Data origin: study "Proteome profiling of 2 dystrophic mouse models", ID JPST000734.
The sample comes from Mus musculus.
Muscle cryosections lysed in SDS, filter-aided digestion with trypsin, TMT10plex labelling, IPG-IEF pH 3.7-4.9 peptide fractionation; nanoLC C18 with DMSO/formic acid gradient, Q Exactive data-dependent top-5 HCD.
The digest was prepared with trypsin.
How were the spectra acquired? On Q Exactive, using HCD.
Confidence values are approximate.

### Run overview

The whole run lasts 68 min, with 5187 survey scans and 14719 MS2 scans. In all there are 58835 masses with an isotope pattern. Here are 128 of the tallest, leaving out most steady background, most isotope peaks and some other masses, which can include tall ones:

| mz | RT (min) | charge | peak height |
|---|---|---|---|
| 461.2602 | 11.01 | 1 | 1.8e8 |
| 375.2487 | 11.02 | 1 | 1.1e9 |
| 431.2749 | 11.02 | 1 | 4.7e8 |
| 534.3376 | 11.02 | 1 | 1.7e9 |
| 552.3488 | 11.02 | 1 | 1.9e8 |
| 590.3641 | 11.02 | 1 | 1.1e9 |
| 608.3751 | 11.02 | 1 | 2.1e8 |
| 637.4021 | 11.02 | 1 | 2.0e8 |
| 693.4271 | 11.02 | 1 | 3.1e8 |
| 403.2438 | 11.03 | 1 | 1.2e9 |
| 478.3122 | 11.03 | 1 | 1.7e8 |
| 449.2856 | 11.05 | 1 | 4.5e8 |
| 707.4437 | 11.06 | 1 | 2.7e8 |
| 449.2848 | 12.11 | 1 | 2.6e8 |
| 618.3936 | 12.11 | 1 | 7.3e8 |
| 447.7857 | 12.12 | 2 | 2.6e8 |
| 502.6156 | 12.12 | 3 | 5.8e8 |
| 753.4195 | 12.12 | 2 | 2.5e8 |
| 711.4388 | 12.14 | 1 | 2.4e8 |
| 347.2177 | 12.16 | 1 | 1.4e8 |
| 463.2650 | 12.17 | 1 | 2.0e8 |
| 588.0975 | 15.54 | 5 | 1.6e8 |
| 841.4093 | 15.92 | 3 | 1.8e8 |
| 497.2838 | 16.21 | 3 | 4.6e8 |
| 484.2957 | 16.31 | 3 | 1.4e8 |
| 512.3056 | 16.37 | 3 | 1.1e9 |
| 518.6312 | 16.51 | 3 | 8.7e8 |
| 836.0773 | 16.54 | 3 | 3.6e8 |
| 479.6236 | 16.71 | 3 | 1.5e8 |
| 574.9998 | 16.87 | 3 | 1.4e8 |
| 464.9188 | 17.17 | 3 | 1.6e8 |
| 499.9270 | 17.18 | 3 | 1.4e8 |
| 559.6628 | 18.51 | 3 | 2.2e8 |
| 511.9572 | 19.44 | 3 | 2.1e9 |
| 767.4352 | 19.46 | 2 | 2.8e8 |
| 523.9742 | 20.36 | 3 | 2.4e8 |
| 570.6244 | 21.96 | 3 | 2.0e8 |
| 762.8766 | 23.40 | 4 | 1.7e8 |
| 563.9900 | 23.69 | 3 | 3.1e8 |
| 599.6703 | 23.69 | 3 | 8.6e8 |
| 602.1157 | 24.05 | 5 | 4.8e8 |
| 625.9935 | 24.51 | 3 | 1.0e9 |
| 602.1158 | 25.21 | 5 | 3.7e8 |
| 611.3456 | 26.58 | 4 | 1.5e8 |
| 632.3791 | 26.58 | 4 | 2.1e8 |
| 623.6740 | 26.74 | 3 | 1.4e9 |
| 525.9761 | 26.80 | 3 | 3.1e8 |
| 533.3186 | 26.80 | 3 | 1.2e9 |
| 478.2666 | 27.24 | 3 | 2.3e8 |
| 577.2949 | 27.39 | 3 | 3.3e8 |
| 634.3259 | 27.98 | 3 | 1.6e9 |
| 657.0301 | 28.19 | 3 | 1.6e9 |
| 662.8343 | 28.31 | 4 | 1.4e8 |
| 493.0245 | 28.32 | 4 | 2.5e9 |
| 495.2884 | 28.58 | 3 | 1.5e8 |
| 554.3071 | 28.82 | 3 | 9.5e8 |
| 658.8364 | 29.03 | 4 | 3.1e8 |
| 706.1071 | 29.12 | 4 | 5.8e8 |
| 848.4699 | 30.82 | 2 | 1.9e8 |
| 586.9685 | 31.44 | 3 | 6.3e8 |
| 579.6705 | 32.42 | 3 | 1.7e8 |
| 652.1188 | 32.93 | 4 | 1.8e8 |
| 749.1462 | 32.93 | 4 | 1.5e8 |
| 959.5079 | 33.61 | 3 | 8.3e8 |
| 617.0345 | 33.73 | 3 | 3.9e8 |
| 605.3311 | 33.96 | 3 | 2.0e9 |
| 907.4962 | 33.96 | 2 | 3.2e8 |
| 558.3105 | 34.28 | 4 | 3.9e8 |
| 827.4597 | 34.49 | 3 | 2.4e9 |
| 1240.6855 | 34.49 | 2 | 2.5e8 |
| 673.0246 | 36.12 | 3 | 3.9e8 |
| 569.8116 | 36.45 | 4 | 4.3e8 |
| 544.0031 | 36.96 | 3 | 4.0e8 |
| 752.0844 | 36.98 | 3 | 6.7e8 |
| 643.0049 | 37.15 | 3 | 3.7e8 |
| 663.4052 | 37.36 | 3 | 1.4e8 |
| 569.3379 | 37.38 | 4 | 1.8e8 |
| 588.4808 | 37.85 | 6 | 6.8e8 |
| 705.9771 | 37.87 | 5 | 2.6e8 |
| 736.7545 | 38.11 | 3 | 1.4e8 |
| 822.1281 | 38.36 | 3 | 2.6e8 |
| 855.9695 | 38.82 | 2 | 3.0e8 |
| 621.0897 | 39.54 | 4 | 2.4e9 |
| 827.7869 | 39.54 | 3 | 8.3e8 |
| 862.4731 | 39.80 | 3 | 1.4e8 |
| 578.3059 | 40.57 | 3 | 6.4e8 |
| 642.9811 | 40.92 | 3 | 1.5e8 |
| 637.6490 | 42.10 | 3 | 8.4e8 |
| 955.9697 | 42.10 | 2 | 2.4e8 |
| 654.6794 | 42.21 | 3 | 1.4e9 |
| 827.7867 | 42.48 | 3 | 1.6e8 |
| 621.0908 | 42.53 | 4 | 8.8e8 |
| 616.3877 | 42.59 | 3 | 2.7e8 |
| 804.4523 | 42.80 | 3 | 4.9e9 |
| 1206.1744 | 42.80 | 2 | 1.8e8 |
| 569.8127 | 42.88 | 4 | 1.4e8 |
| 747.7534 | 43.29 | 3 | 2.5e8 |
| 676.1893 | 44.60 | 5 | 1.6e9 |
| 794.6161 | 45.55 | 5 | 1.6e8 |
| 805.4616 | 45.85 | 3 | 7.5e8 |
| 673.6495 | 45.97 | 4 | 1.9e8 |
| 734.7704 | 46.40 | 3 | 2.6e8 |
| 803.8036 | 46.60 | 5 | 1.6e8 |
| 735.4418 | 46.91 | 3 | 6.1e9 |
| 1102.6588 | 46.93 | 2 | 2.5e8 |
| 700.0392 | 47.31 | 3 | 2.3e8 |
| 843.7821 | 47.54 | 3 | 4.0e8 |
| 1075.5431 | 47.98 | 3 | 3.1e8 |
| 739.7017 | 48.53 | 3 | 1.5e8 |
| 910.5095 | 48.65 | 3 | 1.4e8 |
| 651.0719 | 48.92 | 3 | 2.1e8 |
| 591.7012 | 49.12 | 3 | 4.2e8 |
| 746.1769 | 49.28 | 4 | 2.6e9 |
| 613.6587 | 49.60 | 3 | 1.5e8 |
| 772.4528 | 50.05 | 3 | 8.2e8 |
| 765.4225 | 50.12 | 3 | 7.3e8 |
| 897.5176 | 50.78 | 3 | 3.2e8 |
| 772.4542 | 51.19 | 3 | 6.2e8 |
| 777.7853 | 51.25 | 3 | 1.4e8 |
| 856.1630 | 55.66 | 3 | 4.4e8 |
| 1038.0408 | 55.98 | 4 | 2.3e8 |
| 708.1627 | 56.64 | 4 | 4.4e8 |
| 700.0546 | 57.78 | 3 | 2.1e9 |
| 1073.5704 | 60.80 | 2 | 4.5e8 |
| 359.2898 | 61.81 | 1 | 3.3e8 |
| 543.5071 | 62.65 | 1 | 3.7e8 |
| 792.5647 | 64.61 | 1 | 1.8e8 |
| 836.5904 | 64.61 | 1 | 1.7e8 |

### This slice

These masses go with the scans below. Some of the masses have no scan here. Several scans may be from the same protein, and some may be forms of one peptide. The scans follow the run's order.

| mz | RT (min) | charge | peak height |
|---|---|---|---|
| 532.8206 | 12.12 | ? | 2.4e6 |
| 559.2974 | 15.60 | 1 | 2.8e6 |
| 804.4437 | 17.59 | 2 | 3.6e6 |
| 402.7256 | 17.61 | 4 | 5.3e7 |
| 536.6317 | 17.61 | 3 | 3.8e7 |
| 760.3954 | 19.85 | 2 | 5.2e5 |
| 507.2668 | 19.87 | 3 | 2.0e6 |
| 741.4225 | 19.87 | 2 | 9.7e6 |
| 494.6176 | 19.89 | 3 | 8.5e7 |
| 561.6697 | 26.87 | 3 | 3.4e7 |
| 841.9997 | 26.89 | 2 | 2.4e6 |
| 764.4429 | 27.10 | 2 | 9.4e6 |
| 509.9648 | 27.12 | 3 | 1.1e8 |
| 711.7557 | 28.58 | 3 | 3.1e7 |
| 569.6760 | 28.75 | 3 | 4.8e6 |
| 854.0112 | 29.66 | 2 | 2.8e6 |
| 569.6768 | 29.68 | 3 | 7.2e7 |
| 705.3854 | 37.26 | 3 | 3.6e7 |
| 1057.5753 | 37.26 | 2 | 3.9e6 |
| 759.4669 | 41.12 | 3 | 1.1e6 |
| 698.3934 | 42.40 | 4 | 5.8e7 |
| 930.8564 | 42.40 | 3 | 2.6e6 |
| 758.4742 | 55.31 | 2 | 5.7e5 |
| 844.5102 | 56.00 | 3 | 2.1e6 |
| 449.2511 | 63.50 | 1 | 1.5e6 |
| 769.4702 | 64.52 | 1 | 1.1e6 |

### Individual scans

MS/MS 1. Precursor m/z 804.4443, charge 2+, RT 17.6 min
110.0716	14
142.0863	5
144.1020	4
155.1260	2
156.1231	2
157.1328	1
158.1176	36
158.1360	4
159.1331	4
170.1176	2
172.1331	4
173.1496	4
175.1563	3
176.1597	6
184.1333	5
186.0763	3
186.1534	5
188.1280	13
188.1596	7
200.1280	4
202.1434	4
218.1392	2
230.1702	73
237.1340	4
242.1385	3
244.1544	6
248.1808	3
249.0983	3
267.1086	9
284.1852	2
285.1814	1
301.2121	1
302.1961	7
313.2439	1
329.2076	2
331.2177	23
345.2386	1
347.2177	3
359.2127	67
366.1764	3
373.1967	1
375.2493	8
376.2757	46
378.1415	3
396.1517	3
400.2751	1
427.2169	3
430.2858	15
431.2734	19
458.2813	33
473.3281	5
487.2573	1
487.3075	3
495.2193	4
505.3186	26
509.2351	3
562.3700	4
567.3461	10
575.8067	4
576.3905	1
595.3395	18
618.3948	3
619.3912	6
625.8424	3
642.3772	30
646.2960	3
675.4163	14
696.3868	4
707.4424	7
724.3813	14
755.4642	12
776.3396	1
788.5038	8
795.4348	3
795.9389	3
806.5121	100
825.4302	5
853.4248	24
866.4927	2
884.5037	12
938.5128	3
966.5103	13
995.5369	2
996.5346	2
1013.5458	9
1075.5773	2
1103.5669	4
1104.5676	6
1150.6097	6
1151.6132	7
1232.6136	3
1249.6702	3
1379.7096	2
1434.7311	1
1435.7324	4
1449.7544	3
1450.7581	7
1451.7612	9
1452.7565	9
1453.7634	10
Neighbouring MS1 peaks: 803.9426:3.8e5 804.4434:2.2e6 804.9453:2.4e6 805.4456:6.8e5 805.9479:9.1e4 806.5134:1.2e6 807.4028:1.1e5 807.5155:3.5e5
Call: [TMT6plex]-EVHEELHEK[TMT6plex] - very strong
Peak assignments: cleaved tag (230.1702), b1 (359.2127), y1 (376.2757), b2 (458.2813), y3 (642.3772), y2 (505.3186), b5 (853.4248), a1 (331.2177), b3 (595.3395), a2 (430.2858), b4 (724.3813), imm. H (110.0716), b6 (966.5103), y4 (755.4642), y5 (884.5037), a3 (567.3461), internal HE (267.1086), y6 (1013.5458), y7 M+1 (1151.6132), y7 (1150.6097), b7 M+1 (1104.5676), a5 (825.4302), internal VH (237.1340), b7 (1103.5669), y7 2+ (575.8067), a4 (696.3868), internal VHEE (495.2193), b8 (1232.6136), internal HE-H2O (249.0983), precursor-H2O 2+ M+1 (795.9389), a6 (938.5128), internal VHE (366.1764), y8 (1249.6702), precursor-H2O 2+ (795.4348), internal HEE (396.1517), internal HEE-H2O (378.1415), y2-H2O (487.3075), internal HEEL (509.2351), b5 2+ (427.2169), y5-H2O (866.4927), a7 (1075.5773), y6-H2O M+1 (996.5346), y6-H2O (995.5369)

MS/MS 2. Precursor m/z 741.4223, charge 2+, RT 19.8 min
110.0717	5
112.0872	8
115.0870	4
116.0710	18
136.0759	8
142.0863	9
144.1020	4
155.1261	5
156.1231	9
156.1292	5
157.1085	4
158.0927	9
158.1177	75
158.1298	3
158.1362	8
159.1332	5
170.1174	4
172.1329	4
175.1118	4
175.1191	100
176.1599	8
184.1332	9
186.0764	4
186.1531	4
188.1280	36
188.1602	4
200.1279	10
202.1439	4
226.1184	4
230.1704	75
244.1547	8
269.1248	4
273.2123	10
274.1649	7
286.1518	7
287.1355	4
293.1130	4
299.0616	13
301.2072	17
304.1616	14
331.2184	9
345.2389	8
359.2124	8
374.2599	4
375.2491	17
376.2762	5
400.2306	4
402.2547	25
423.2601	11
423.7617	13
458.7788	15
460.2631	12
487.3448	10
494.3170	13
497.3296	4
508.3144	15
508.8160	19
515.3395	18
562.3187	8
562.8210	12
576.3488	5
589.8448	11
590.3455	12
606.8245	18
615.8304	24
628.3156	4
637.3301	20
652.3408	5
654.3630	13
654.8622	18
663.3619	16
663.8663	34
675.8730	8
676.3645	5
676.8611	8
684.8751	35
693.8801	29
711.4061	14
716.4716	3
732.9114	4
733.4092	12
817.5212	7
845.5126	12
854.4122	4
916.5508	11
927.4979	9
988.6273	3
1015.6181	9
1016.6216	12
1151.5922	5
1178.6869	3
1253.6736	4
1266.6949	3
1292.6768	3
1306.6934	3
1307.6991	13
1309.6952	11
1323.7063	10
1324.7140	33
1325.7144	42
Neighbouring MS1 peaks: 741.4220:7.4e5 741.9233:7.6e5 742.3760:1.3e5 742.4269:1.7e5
Call: [TMT6plex]-EK[TMT6plex]EAVYER - very strong
Peak assignments: y1 (175.1191), cleaved tag (230.1704), y5 (637.3301), b7 2+ M+1 (654.8622), b4 2+ (458.7788), b5 2+ (508.3144), y2 (304.1616), b7 2+ (654.3630), b6 2+ M+1 (590.3455), b3 (845.5126), b6 2+ (589.8448), b4 (916.5508), a1 (331.2184), y1-NH3 (158.0927), b5 (1015.6181), imm. Y (136.0759), b1 (359.2124), y7 2+ (562.3187), imm. R-NH3 (112.0872), a3 (817.5212), y2-H2O (286.1518), precursor-NH3 2+ (732.9114), y1-H2O (157.1085), y2-NH3 (287.1355), b6 (1178.6869), b2 (716.4716)

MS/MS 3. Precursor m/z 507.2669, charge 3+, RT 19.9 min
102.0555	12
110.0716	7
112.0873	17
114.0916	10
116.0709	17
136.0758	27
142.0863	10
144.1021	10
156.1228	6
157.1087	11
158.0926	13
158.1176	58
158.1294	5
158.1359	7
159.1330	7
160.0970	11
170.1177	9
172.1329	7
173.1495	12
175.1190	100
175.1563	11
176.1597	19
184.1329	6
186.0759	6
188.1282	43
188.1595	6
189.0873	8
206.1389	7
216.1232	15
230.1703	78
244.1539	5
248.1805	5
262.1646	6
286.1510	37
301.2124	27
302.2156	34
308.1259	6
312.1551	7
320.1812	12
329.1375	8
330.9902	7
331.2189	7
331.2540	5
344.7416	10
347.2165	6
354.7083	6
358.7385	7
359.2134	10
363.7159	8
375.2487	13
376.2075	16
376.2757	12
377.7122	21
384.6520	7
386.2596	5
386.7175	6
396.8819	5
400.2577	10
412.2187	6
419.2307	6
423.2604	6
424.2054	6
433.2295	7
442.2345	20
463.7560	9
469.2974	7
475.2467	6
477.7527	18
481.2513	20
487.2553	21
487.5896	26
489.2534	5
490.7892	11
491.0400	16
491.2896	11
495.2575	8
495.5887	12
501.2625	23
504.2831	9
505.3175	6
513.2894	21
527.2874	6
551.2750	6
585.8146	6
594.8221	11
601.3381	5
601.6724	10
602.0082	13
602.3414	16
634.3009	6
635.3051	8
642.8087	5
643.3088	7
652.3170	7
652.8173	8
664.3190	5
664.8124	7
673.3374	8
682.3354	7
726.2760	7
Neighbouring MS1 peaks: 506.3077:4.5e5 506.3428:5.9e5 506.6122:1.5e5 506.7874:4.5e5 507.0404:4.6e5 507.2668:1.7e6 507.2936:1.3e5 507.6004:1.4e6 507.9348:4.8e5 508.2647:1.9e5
Compared with scan 2, the neutral mass is about 37.95 Da heavier. The peaks in common include scan 2's b1 and y1. Moved by the same mass, divided by the ion's charge: that scan's b4 2+ to 477.7527, b5 2+ to 527.2874, b7 2+ to 673.3374.
Call: [TMT6plex]-EK[TMT6plex]EAVYER plus a calcium ion in place of two protons (+37.947 Da), site not determined - strong
Peak assignments: y1 (175.1190), cleaved tag (230.1703), y2-H2O (286.1510), imm. Y (136.0758), precursor-H2O 3+ (501.2625), b3 2+ (442.2345), b4 2+ (477.7527), imm. R-NH3 (112.0873), y1-NH3 (158.0926), imm. E (102.0555), y1-H2O (157.1087), b1 (359.2134), b7 2+ (673.3374), b3-H2O 2+ (433.2295), b2 2+ (358.7385), a1 (331.2189), b5 2+ (527.2874)

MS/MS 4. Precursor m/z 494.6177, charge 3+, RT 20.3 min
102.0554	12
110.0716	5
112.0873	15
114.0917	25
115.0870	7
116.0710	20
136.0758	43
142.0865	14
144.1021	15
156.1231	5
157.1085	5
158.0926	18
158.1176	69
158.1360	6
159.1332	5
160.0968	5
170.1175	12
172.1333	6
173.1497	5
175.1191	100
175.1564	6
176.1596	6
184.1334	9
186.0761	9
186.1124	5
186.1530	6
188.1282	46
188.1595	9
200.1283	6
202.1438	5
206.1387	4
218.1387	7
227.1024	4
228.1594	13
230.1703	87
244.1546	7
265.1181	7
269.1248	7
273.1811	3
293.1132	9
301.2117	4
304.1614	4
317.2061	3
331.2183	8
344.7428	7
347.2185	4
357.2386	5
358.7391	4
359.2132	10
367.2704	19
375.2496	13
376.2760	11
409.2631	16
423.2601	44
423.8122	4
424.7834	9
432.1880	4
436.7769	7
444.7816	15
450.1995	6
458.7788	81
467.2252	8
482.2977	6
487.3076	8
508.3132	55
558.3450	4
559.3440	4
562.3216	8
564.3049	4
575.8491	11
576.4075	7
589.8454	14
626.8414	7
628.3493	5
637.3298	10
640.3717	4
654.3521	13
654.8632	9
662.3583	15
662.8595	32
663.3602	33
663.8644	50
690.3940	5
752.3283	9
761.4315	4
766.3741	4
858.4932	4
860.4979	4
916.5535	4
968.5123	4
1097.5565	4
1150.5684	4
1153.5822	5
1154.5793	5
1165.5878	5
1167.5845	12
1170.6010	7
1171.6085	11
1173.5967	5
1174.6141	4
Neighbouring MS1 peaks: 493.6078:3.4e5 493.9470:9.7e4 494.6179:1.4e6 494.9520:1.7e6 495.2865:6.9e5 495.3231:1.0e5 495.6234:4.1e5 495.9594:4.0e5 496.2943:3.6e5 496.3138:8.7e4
Same neutral mass as scan 2, at another charge. The peaks in common include scan 2's b4, b4 2+, b5 2+, b6 2+, y1, y2, y5 and y7 2+.
Call: [TMT6plex]-EK[TMT6plex]EAVYER - very strong
Peak assignments: y1 (175.1191), cleaved tag (230.1703), b4 2+ (458.7788), b5 2+ (508.3132), b3 2+ (423.2601), imm. Y (136.0758), y1-NH3 (158.0926), imm. R-NH3 (112.0873), b6 2+ (589.8454), imm. E (102.0554), y5 (637.3298), b1 (359.2132), y3 (467.2252), a1 (331.2183), y7 2+ (562.3216), y3-NH3 (450.1995), y1-H2O (157.1085), y6 (766.3741), b4 (916.5535), y2 (304.1614), b2 2+ (358.7391), internal K[TMT6plex]EA (558.3450)

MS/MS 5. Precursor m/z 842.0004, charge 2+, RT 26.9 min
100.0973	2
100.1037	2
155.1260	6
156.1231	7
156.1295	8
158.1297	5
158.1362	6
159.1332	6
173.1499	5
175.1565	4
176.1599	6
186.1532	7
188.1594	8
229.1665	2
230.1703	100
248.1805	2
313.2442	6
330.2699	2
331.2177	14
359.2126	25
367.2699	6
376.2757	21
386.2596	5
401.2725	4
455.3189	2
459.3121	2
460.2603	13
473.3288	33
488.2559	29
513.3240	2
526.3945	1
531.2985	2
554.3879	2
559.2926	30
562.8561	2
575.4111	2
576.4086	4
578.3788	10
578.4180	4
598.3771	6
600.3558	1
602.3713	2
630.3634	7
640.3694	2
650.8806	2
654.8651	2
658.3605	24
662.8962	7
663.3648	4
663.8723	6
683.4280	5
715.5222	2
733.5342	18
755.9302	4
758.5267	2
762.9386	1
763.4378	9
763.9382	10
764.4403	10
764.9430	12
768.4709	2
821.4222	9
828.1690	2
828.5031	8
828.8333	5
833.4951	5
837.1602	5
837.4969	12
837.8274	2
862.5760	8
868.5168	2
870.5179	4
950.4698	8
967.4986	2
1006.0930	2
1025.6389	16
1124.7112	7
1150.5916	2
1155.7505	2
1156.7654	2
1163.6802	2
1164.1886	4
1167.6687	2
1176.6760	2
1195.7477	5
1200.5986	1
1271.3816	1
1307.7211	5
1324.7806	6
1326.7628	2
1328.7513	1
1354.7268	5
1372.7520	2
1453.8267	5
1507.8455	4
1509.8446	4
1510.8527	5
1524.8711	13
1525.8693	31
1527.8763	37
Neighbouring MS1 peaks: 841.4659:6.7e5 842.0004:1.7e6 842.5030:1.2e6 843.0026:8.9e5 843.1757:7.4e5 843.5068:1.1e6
Call: [TMT6plex]-EEAVYEK[TMT6plex]K[TMT6plex] - very strong
Peak assignments: cleaved tag (230.1703), b3 (559.2926), b2 (488.2559), b1 (359.2126), b4 (658.3605), y1 (376.2757), y2 (733.5342), y4 (1025.6389), a1 (331.2177), a2 (460.2603), b5 (821.4222), y3 (862.5760), b6 (950.4698), a4 (630.3634), y5 (1124.7112), y7 2+ (662.8962), y6 2+ (598.3771), y7 (1324.7806), y6 (1195.7477), precursor-NH3 2+ (833.4951), b7 (1307.7211), a3 (531.2985), y5 2+ (562.8561), y2-H2O (715.5222), y4 2+ (513.3240)

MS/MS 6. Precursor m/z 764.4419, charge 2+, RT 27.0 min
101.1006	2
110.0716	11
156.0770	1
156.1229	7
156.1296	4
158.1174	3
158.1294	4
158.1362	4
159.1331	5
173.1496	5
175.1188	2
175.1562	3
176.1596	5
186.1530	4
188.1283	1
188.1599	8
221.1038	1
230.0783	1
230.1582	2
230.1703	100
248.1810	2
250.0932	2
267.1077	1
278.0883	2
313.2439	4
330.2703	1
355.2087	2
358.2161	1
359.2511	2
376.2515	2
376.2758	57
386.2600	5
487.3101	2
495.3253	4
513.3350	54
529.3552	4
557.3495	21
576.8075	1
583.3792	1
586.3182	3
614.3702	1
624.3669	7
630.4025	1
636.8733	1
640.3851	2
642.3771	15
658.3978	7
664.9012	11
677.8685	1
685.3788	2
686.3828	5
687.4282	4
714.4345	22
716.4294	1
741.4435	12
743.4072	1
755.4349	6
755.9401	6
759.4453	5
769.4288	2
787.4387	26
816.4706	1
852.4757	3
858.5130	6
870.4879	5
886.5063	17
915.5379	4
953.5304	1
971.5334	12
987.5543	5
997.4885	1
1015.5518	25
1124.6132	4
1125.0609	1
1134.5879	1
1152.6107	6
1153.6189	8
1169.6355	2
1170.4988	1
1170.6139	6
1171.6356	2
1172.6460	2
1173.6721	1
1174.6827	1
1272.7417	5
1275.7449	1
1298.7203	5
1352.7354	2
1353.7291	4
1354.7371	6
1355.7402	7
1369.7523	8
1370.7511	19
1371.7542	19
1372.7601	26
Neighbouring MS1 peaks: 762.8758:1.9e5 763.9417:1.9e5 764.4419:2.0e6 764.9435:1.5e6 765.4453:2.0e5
Call: [TMT6plex]-VK[Succinyl]TEVEHK[TMT6plex] - strong
Peak assignments: cleaved tag (230.1703), y1 (376.2758), y2 (513.3350), b4 (787.4387), b6 (1015.5518), b2 (557.3495), b5 (886.5063), y3 (642.3771), y4 (741.4435), y6 (971.5334), imm. H (110.0716), b7 M+1 (1153.6189), b3 (658.3978), y3-H2O (624.3669), b7 (1152.6107), precursor-H2O 2+ M+1 (755.9401), precursor-H2O 2+ (755.4349), a5 (858.5130), a4 (759.4453), y5 (870.4879), a6 (987.5543), a7 (1124.6132), a2 (529.3552), y2-H2O (495.3253), y5-H2O (852.4757), b4-H2O (769.4288), y1-NH3 (359.2511), b3-H2O (640.3851), y6-H2O (953.5304), a3 (630.4025), internal EH (267.1077), b7 2+ (576.8075)

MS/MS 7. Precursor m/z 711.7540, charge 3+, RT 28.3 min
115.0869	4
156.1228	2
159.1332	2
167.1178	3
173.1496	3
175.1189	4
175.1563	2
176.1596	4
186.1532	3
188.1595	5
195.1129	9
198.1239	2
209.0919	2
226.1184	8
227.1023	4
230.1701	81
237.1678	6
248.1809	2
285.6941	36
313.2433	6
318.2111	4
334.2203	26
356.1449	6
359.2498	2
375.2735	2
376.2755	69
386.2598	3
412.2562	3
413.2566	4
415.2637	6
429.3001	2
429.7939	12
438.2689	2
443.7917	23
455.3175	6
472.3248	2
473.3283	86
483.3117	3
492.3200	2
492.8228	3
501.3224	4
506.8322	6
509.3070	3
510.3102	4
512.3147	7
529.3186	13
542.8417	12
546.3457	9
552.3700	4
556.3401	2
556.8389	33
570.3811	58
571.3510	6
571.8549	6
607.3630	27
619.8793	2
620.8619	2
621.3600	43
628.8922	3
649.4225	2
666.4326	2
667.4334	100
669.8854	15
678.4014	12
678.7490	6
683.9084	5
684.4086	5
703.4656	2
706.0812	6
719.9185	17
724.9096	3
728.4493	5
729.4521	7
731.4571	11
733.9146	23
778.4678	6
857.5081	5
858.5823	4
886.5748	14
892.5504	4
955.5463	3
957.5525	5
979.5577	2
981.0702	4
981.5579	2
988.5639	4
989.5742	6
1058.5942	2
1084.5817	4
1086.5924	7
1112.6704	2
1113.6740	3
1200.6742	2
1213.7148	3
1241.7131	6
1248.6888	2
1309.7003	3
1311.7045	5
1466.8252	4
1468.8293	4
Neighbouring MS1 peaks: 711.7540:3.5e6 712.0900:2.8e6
Call: [TMT6plex]-AK[Succinyl]K[TMT6plex]PEEPQPPPK[TMT6plex] - strong
Peak assignments: y4 (667.4334), y2 (473.3283), cleaved tag (230.1701), y1 (376.2755), y3 (570.3811), b6 2+ (621.3600), y3 2+ (285.6941), b5 2+ (556.8389), y4 2+ (334.2203), b3 2+ (443.7917), b8 2+ (733.9146), b7 2+ (669.8854), b3 (886.5748), b2 (529.3186), internal PP (195.1129), internal PQ (226.1184), y5-NH3 (778.4678), internal PEE (356.1449), b6 (1241.7131), y2 2+ (237.1678), y2-H2O (455.3175), precursor-NH3 3+ (706.0812), a3 (858.5823), y6 (892.5504), b8 (1466.8252), a2 (501.3224), y3-H2O (552.3700), internal PE (227.1023), b4-H2O 2+ (483.3117), internal PP-CO (167.1178), a6 (1213.7148), b8-H2O 2+ (724.9096), b5 M+1 (1113.6740), b4 2+ M+1 (492.8228), b4 2+ (492.3200), b5 (1112.6704), internal PQ-CO (198.1239), internal PE-H2O (209.0919), y1-NH3 (359.2498), y4-H2O (649.4225)

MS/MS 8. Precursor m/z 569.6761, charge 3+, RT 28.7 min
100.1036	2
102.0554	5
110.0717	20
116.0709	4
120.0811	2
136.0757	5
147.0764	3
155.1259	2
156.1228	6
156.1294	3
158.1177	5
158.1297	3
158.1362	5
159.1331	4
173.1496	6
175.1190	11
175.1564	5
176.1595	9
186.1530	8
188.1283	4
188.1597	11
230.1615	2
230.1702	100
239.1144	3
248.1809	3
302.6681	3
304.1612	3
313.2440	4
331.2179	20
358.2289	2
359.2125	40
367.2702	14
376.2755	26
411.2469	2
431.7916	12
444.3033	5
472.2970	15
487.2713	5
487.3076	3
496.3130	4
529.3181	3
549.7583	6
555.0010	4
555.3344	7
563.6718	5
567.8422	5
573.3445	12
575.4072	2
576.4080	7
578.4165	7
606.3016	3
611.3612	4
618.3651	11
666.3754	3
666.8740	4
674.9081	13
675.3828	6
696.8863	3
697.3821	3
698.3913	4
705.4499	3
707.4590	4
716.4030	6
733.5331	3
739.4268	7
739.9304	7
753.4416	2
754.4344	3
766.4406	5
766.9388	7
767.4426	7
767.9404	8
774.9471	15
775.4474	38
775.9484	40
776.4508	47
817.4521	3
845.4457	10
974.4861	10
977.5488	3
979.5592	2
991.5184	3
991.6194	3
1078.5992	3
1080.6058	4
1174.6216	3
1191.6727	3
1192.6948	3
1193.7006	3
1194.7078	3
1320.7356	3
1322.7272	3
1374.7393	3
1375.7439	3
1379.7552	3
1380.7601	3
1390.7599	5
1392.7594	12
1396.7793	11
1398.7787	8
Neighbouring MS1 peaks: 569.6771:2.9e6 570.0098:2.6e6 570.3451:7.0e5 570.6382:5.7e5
Call: [TMT6plex]-ELTE[Methyl]EEK[TMT6plex]K[TMT6plex] - strong
Peak assignments: cleaved tag (230.1702), b1 (359.2125), y1 (376.2755), a1 (331.2179), b2 (472.2970), y2 2+ (367.2702), y7 2+ (674.9081), b3 (573.3445), y3 2+ (431.7916), y6 2+ (618.3651), b6 (974.4861), b5 (845.4457), b3-H2O (555.3344), b4 (716.4030), a2 (444.3033), precursor-H2O 3+ (563.6718), imm. E (102.0554), y5 2+ (567.8422), b7 2+ M+1 (666.8740), y4 2+ (496.3130), b4-H2O (698.3913), y4-H2O 2+ (487.3076), b7 2+ (666.3754), a5 (817.4521), y2 (733.5331), y4 (991.6194)

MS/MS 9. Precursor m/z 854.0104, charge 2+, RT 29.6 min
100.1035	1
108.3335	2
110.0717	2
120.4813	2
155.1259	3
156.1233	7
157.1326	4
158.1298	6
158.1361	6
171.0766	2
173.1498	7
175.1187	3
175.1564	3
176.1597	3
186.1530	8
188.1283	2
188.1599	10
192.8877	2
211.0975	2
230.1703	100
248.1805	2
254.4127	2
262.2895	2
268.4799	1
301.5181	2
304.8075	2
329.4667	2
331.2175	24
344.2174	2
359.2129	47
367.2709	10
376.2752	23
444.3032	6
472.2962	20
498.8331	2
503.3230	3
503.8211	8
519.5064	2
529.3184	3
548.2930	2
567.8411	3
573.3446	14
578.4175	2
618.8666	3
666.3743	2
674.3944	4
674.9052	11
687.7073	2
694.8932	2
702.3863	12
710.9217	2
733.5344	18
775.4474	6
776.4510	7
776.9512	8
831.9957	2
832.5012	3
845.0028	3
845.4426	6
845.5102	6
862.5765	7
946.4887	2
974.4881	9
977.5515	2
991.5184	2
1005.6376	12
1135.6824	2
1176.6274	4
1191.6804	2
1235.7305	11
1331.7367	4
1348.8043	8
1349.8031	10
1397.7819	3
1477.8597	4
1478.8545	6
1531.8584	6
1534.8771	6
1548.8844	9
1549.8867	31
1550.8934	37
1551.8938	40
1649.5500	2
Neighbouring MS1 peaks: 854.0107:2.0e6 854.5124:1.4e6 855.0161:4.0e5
Same neutral mass as scan 8, at another charge. A modification may sit on another residue here, which would move the fragments between the two sites. Shared peaks include that scan's b3, b5, b6, b7 2+, y1, y2, y5 2+ and y7 2+.
Call: [TMT6plex]-ELTEE[Methyl]EK[TMT6plex]K[TMT6plex] - strong
Peak assignments: cleaved tag (230.1703), b1 (359.2129), a1 (331.2175), y1 (376.2752), b2 (472.2962), y2 (733.5344), b3 (573.3446), y4 (1005.6376), b4 (702.3863), y6 (1235.7305), y7 2+ (674.9052), y7 M+1 (1349.8031), b6 (974.4881), y7 (1348.8043), y3 (862.5765), b5 (845.4426), a2 (444.3032), b7 (1331.7367), a4 (674.3944), y4 2+ (503.3230), y5 2+ (567.8411), precursor-H2O 2+ (845.0028), b7 2+ (666.3743), a6 (946.4887)

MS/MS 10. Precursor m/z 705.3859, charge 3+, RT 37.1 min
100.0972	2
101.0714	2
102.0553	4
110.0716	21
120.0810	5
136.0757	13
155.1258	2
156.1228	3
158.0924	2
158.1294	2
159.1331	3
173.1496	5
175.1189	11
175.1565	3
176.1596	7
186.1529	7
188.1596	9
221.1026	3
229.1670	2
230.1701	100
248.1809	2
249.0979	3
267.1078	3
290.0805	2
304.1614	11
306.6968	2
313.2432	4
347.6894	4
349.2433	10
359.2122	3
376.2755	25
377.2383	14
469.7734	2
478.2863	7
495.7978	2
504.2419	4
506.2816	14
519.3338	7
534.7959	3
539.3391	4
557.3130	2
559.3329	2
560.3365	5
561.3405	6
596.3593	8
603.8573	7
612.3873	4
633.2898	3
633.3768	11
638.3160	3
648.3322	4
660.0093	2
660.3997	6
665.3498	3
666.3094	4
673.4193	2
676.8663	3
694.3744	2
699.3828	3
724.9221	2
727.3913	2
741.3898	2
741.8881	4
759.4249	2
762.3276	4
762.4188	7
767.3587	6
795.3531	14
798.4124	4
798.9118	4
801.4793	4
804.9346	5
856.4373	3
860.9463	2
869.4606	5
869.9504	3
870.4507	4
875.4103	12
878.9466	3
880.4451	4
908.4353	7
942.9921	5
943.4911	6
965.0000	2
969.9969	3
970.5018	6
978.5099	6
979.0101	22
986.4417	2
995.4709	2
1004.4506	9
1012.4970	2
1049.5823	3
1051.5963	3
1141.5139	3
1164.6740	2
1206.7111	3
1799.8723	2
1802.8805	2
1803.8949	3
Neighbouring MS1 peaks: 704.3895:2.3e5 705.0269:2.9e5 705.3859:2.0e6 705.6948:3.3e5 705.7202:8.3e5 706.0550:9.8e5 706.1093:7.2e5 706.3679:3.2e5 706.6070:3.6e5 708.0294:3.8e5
Call: [TMT6plex]-FEC[Carbamidomethyl]EISK[TMT6plex]ENE[Methyl]K[TMT6plex] - strong
Peak assignments: cleaved tag (230.1701), y1 (376.2755), b1 (377.2383), b4 (795.3531), b2 (506.2816), y3 (633.3768), a1 (349.2433), y2 (519.3338), y4 (762.4188), b5 (908.4353), y6 2+ (603.8573), a2 (478.2863), a4 (767.3587), y7 2+ (660.3997), y9 2+ (804.9346), y5 2+ (560.3365), imm. F (120.0810), y10 2+ (869.4606), b9 2+ M+1 (798.9118), b9 2+ (798.4124), b3 (666.3094), a5 (880.4451), imm. E (102.0553), a3 (638.3160), b7 2+ (676.8663), y6 (1206.7111), precursor-H2O 3+ (699.3828), b6 (995.4709), b8 2+ (741.3898), y8 2+ (724.9221)

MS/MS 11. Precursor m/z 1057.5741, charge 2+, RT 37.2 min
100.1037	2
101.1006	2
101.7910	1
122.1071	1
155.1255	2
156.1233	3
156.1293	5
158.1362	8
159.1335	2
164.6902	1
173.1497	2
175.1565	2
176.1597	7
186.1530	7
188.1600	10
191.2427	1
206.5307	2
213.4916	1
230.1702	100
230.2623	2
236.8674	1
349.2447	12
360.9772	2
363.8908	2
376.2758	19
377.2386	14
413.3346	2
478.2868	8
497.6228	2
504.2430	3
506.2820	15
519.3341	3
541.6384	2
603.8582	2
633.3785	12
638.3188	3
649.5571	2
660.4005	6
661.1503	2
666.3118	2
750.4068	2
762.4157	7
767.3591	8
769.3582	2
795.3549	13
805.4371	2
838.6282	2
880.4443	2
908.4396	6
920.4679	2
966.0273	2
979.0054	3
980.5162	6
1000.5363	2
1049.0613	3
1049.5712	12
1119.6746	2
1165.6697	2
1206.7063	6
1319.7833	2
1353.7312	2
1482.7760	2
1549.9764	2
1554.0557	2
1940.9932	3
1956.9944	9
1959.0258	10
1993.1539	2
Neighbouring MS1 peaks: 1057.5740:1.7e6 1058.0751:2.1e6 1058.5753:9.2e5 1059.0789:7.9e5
The same neutral mass as scan 10, at another charge and at about the same time. The peaks in common include scan 10's b5, y1, y2, y3, y4, y6, y6 2+ and y7 2+.
Call: [TMT6plex]-FEC[Carbamidomethyl]EISK[TMT6plex]ENE[Methyl]K[TMT6plex] - strong
Peak assignments: cleaved tag (230.1702), y1 (376.2758), b2 (506.2820), b1 (377.2386), b4 (795.3549), a1 (349.2447), y3 (633.3785), a2 (478.2868), a4 (767.3591), y4 (762.4157), y7 2+ (660.4005), y6 (1206.7063), b5 (908.4396), y2 (519.3341), precursor-NH3 2+ (1049.0613), a3 (638.3188), y6 2+ (603.8582), b3 (666.3118), y7 (1319.7833), y5 (1119.6746), a5 (880.4443)

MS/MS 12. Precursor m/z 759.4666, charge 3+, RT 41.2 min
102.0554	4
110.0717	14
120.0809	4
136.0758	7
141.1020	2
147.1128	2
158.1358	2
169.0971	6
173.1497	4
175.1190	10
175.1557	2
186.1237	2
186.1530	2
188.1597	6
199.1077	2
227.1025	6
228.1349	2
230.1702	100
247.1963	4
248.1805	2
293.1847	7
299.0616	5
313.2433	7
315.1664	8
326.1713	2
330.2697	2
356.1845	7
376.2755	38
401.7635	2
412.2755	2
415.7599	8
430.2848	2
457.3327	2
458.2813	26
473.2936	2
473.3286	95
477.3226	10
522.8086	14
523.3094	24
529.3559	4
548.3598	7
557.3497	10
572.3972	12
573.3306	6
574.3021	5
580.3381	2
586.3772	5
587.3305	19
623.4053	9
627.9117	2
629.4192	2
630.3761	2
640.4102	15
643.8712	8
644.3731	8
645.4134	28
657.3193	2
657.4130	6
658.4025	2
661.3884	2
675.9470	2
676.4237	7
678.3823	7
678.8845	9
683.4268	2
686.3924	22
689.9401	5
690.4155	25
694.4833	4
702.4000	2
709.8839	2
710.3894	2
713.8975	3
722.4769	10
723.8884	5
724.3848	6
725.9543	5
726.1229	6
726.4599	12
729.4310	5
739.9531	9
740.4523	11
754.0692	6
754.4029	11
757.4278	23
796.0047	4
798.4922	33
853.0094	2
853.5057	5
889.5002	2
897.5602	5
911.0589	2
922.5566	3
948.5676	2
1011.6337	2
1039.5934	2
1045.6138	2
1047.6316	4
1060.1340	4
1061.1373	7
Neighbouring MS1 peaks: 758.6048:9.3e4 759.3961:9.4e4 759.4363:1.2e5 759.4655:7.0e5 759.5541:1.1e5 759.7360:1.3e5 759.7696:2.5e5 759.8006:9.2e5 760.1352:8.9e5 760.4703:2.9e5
Call: [TMT6plex]-K[Succinyl]VEAPPAK[TMT6plex]VPEVPK[TMT6plex] - strong
Peak assignments: cleaved tag (230.1702), y2 (473.3286), y1 (376.2755), y5 (798.4922), b1 (458.2813), b8 2+ (690.4155), b4 (757.4278), b3 (686.3924), y3 (572.3972), b9 2+ M+1 (740.4523), b2 (557.3497), internal PPAK[TMT6plex]V (722.4769), internal PPAK[TMT6plex] (623.4053), b9 2+ (739.9531), y6 (897.5602), a4 (729.4310), y11 2+ (796.0047), imm. E (102.0554), a2 (529.3559), a1 (430.2848), internal VPE (326.1713), y7 2+ (627.9117), a3 (658.4025), y4-H2O (683.4268)

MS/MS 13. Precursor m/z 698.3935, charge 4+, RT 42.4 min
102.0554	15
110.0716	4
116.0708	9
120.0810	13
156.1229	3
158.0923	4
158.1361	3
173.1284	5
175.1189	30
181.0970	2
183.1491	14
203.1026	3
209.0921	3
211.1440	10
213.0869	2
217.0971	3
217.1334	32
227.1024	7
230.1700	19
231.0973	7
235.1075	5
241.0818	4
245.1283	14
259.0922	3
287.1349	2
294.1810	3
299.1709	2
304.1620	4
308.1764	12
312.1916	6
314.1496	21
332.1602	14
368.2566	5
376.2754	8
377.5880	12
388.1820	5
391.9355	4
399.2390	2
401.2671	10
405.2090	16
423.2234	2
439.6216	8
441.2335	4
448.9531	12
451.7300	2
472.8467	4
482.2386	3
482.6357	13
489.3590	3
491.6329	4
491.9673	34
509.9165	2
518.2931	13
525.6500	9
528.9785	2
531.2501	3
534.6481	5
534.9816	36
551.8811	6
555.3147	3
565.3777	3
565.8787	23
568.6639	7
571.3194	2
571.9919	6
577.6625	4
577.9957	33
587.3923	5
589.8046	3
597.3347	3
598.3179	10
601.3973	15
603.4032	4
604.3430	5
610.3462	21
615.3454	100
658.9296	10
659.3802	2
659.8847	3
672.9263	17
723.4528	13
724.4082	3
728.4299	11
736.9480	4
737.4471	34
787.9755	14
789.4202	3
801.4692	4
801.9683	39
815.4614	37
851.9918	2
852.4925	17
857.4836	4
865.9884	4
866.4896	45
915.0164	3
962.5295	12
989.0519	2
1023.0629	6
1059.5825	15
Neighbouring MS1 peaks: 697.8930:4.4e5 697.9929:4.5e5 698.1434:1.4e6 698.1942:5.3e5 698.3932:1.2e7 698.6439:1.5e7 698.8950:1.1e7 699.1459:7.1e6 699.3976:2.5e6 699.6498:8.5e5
Call: [TMT6plex]-K[TMT6plex]K[TMT6plex]GEAE[Methyl]EEEPFSLPLTER - strong
Peak assignments: y5 (615.3454), b9 2+ (866.4896), b8 2+ (801.9683), y7 (815.4614), b8 3+ (534.9816), b7 2+ (737.4471), b7 3+ (491.9673), b9 3+ (577.9957), internal PF-CO (217.1334), y1 (175.1189), b4 2+ (565.8787), b10 3+ (610.3462), internal PFS-H2O (314.1496), cleaved tag (230.1700), b6 2+ (672.9263), y3 (405.2090), imm. E (102.0554), b5 2+ (601.3973), y9 (1059.5825), internal PF (245.1283), internal LP-CO (183.1491), internal PFS (332.1602), y4 (518.2931), imm. F (120.0810), y5 2+ (308.1764), y8 (962.5295), b4 3+ (377.5880), b6 3+ (448.9531), y6 (728.4299), y5-NH3 (598.3179), internal LP (211.1440), b5 3+ (401.2671), internal EP (227.1024), internal TE (231.0973), internal PLT (312.1916), b12-H2O 2+ (1023.0629), y3-NH3 (388.1820), internal FS (235.1075), b9-H2O 2+ (857.4836), internal EE-H2O (241.0818), y2 (304.1620), y1-NH3 (158.0923), b2 2+ (472.8467), internal PLTE (441.2335), y5-H2O (597.3347), internal EP-H2O (209.0921), internal PLT-H2O (294.1810), internal FS-H2O (217.0971), internal TE-CO (203.1026), b10 2+ (915.0164), internal EE (259.0922), internal TE-H2O (213.0869), y5-H2O 2+ (299.1709), y2-NH3 (287.1349)

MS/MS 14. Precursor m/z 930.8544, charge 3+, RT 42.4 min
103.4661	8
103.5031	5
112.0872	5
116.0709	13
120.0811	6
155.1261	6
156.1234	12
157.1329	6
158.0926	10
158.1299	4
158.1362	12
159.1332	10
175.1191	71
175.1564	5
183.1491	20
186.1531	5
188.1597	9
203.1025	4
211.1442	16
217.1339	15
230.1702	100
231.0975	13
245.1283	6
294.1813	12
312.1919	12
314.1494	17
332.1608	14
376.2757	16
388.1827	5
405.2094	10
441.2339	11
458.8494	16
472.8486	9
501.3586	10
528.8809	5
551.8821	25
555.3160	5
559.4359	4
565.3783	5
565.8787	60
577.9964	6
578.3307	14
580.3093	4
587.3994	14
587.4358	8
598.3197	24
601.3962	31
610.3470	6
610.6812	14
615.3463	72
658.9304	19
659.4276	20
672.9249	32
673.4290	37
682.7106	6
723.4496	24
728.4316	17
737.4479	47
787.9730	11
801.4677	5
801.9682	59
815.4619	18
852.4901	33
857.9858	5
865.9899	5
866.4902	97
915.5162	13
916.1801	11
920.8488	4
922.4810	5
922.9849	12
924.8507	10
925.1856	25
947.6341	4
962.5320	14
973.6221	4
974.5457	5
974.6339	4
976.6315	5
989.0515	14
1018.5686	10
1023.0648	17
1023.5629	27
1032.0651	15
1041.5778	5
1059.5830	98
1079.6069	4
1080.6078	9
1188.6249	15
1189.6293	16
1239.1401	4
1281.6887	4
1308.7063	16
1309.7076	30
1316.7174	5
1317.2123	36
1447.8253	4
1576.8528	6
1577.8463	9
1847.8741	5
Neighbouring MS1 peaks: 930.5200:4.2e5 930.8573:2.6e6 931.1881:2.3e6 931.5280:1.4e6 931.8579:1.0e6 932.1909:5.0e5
The same neutral mass as scan 13, at another charge and at about the same time. Recurring here: scan 13's b9 2+, y1, y3, y5, y6, y7, y8 and y9.
Call: [TMT6plex]-K[TMT6plex]K[TMT6plex]GEAE[Methyl]EEEPFSLPLTER - strong
Peak assignments: cleaved tag (230.1702), y9 (1059.5830), b9 2+ (866.4902), y5 (615.3463), y1 (175.1191), b4 2+ (565.8787), b8 2+ (801.9682), b7 2+ (737.4479), b6 2+ M+1 (673.4290), b6 2+ (672.9249), b5 2+ (601.3962), b12-NH3 2+ (1023.5629), precursor-NH3 3+ (925.1856), y5-NH3 (598.3197), internal LP-CO (183.1491), y7 (815.4619), b12-H2O 2+ (1023.0648), y6 (728.4316), internal PFS-H2O (314.1494), y10 M+1 (1189.6293), internal LP (211.1442), y10 (1188.6249), internal PF-CO (217.1339), b12 2+ (1032.0651), y8 (962.5320), internal PFS (332.1608), internal TE (231.0975), internal PLT-H2O (294.1813), internal PLT (312.1919), internal PLTE (441.2339), y1-NH3 (158.0926), y3 (405.2094), precursor-H2O 3+ (924.8507), b3 2+ (501.3586), b2 2+ (472.8486), internal PF (245.1283), imm. F (120.0811), imm. R-NH3 (112.0872), y9-H2O (1041.5778), y3-NH3 (388.1827), internal TE-CO (203.1025), a1 (559.4359), b13-H2O 2+ (1079.6069)

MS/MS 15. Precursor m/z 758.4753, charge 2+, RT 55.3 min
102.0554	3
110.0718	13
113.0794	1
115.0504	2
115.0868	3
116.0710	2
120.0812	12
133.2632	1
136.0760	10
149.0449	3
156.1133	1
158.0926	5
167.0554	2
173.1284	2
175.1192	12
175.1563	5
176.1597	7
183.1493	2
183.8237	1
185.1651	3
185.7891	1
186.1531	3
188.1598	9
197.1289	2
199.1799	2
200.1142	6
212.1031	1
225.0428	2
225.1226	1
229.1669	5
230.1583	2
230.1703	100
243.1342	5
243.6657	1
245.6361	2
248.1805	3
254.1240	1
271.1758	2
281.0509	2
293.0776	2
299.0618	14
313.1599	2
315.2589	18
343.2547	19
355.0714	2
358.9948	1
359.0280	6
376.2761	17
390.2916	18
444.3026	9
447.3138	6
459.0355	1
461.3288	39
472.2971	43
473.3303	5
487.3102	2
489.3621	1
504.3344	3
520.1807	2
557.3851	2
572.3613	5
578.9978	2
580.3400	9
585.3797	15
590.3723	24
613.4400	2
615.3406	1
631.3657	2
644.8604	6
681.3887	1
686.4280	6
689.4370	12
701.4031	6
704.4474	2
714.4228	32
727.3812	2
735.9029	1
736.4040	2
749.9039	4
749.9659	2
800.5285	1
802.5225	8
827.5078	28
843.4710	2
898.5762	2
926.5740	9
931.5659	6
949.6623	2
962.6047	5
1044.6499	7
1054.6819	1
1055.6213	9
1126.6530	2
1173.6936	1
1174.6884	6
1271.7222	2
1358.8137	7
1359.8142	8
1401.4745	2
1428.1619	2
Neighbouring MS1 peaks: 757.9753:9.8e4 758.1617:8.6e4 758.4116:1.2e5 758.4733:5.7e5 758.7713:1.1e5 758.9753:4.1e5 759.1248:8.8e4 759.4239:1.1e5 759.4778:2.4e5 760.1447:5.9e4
Call: none found

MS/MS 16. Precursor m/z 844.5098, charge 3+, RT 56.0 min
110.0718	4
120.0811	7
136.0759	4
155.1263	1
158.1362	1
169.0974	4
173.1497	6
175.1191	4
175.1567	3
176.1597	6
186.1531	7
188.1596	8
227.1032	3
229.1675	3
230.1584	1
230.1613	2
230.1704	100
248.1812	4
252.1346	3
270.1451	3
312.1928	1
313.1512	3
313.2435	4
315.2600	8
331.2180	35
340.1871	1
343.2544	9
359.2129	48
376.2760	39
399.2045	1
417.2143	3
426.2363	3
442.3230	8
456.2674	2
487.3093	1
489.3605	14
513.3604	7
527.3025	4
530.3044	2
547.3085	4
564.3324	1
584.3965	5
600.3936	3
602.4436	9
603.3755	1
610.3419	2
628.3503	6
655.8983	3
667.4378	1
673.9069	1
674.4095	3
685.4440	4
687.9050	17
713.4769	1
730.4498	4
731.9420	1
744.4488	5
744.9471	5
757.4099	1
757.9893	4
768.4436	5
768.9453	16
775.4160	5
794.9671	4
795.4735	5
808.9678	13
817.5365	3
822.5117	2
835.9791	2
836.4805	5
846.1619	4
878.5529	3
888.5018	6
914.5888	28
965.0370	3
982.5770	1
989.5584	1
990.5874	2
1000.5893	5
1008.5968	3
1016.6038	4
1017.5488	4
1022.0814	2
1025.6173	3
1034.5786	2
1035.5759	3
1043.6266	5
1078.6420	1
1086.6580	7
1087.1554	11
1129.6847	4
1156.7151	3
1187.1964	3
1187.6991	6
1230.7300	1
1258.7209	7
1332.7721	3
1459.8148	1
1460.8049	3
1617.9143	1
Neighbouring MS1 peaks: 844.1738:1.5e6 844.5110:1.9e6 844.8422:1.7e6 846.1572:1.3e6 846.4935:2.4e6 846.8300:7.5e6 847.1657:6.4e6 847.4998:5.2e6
Call: [TMT6plex]-EPATFIEK[TMT6plex]LEPSQLLK[TMT6plex] with an M+1 precursor - very strong
Peak assignments: cleaved tag (230.1704), b1 (359.2129), y1 (376.2760), a1 (331.2180), y6 (914.5888), b8 2+ (687.9050), y2 (489.3605), b10 2+ (808.9678), y15 2+ M+1 (1087.1554), y3 (602.4436), imm. F (120.0811), y15 2+ (1086.6580), b6 (888.5018), b4 (628.3503), b5 (775.4160), y7 (1043.6266), b9 2+ M+1 (744.9471), b9 2+ (744.4488), b3 (527.3025), b7 (1017.5488), internal PA (169.0974), internal PSQ (313.1512), internal IEK[TMT6plex] (600.3936), y8 (1156.7151), y5 (817.5365), internal EP (227.1032), internal PSQL (426.2363), internal PAT (270.1451), b13 2+ (965.0370), internal PATF (417.2143), y7-H2O (1025.6173), y11 2+ (878.5529), internal PAT-H2O (252.1346), b2 (456.2674), b4-H2O (610.3419), internal LEP (340.1871), internal EK[TMT6plex] (487.3093), b5-H2O (757.4099), y4-NH3 (713.4769)

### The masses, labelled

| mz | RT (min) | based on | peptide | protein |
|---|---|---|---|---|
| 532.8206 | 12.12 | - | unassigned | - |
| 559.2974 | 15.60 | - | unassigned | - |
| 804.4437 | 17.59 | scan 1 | [TMT6plex]-EVHEELHEK[TMT6plex] | Ttn |
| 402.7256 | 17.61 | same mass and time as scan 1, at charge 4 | [TMT6plex]-EVHEELHEK[TMT6plex] | Ttn |
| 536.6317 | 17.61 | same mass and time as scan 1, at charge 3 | [TMT6plex]-EVHEELHEK[TMT6plex] | Ttn |
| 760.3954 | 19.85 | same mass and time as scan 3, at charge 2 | [TMT6plex]-EK[TMT6plex]EAVYER, carrying a calcium ion in place of two protons (+37.947 Da) at an undetermined site | Ttn |
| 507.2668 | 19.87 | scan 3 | [TMT6plex]-EK[TMT6plex]EAVYER, carrying a calcium ion in place of two protons (+37.947 Da) at an undetermined site | Ttn |
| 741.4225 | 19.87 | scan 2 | [TMT6plex]-EK[TMT6plex]EAVYER | Ttn |
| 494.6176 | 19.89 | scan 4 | [TMT6plex]-EK[TMT6plex]EAVYER | Ttn |
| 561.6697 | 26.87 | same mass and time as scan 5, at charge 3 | [TMT6plex]-EEAVYEK[TMT6plex]K[TMT6plex] | Ttn |
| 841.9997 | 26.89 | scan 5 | [TMT6plex]-EEAVYEK[TMT6plex]K[TMT6plex] | Ttn |
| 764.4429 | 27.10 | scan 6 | [TMT6plex]-VK[Succinyl]TEVEHK[TMT6plex] | Ttn |
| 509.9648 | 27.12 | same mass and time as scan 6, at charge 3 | [TMT6plex]-VK[Succinyl]TEVEHK[TMT6plex] | Ttn |
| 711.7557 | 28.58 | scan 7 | [TMT6plex]-AK[Succinyl]K[TMT6plex]PEEPQPPPK[TMT6plex] | Ttn |
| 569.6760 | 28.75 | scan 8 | [TMT6plex]-ELTE[Methyl]EEK[TMT6plex]K[TMT6plex] | Ttn |
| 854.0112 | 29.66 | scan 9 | [TMT6plex]-ELTEE[Methyl]EK[TMT6plex]K[TMT6plex] | Ttn |
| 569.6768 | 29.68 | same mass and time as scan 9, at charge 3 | [TMT6plex]-ELTEE[Methyl]EK[TMT6plex]K[TMT6plex] | Ttn |
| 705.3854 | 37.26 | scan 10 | [TMT6plex]-FEC[Carbamidomethyl]EISK[TMT6plex]ENE[Methyl]K[TMT6plex] | Ttn |
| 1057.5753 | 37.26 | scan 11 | [TMT6plex]-FEC[Carbamidomethyl]EISK[TMT6plex]ENE[Methyl]K[TMT6plex] | Ttn |
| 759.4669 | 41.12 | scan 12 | [TMT6plex]-K[Succinyl]VEAPPAK[TMT6plex]VPEVPK[TMT6plex] | Ttn |
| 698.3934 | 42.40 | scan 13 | [TMT6plex]-K[TMT6plex]K[TMT6plex]GEAE[Methyl]EEEPFSLPLTER | Ttn |
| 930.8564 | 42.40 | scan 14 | [TMT6plex]-K[TMT6plex]K[TMT6plex]GEAE[Methyl]EEEPFSLPLTER | Ttn |
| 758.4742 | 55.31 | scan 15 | unassigned | - |
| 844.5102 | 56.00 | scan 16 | [TMT6plex]-EPATFIEK[TMT6plex]LEPSQLLK[TMT6plex] with an M+1 precursor | Ttn |
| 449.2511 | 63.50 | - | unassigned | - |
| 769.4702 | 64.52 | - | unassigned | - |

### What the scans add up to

- Scans 1, 2, 3, 4, 5, 6, 7, 8, 9, 10, 11, 12, 13, 14 and 16: 10 peptides of Titin (Ttn, A2ASS6). These scans cover residues 2050-2057, 5185-5200, 9678-9685, 9939-9954, 10042-10050, 10956-10969, 12763-12774, 14182-14192 and 16525-16542 of its 35213 residues.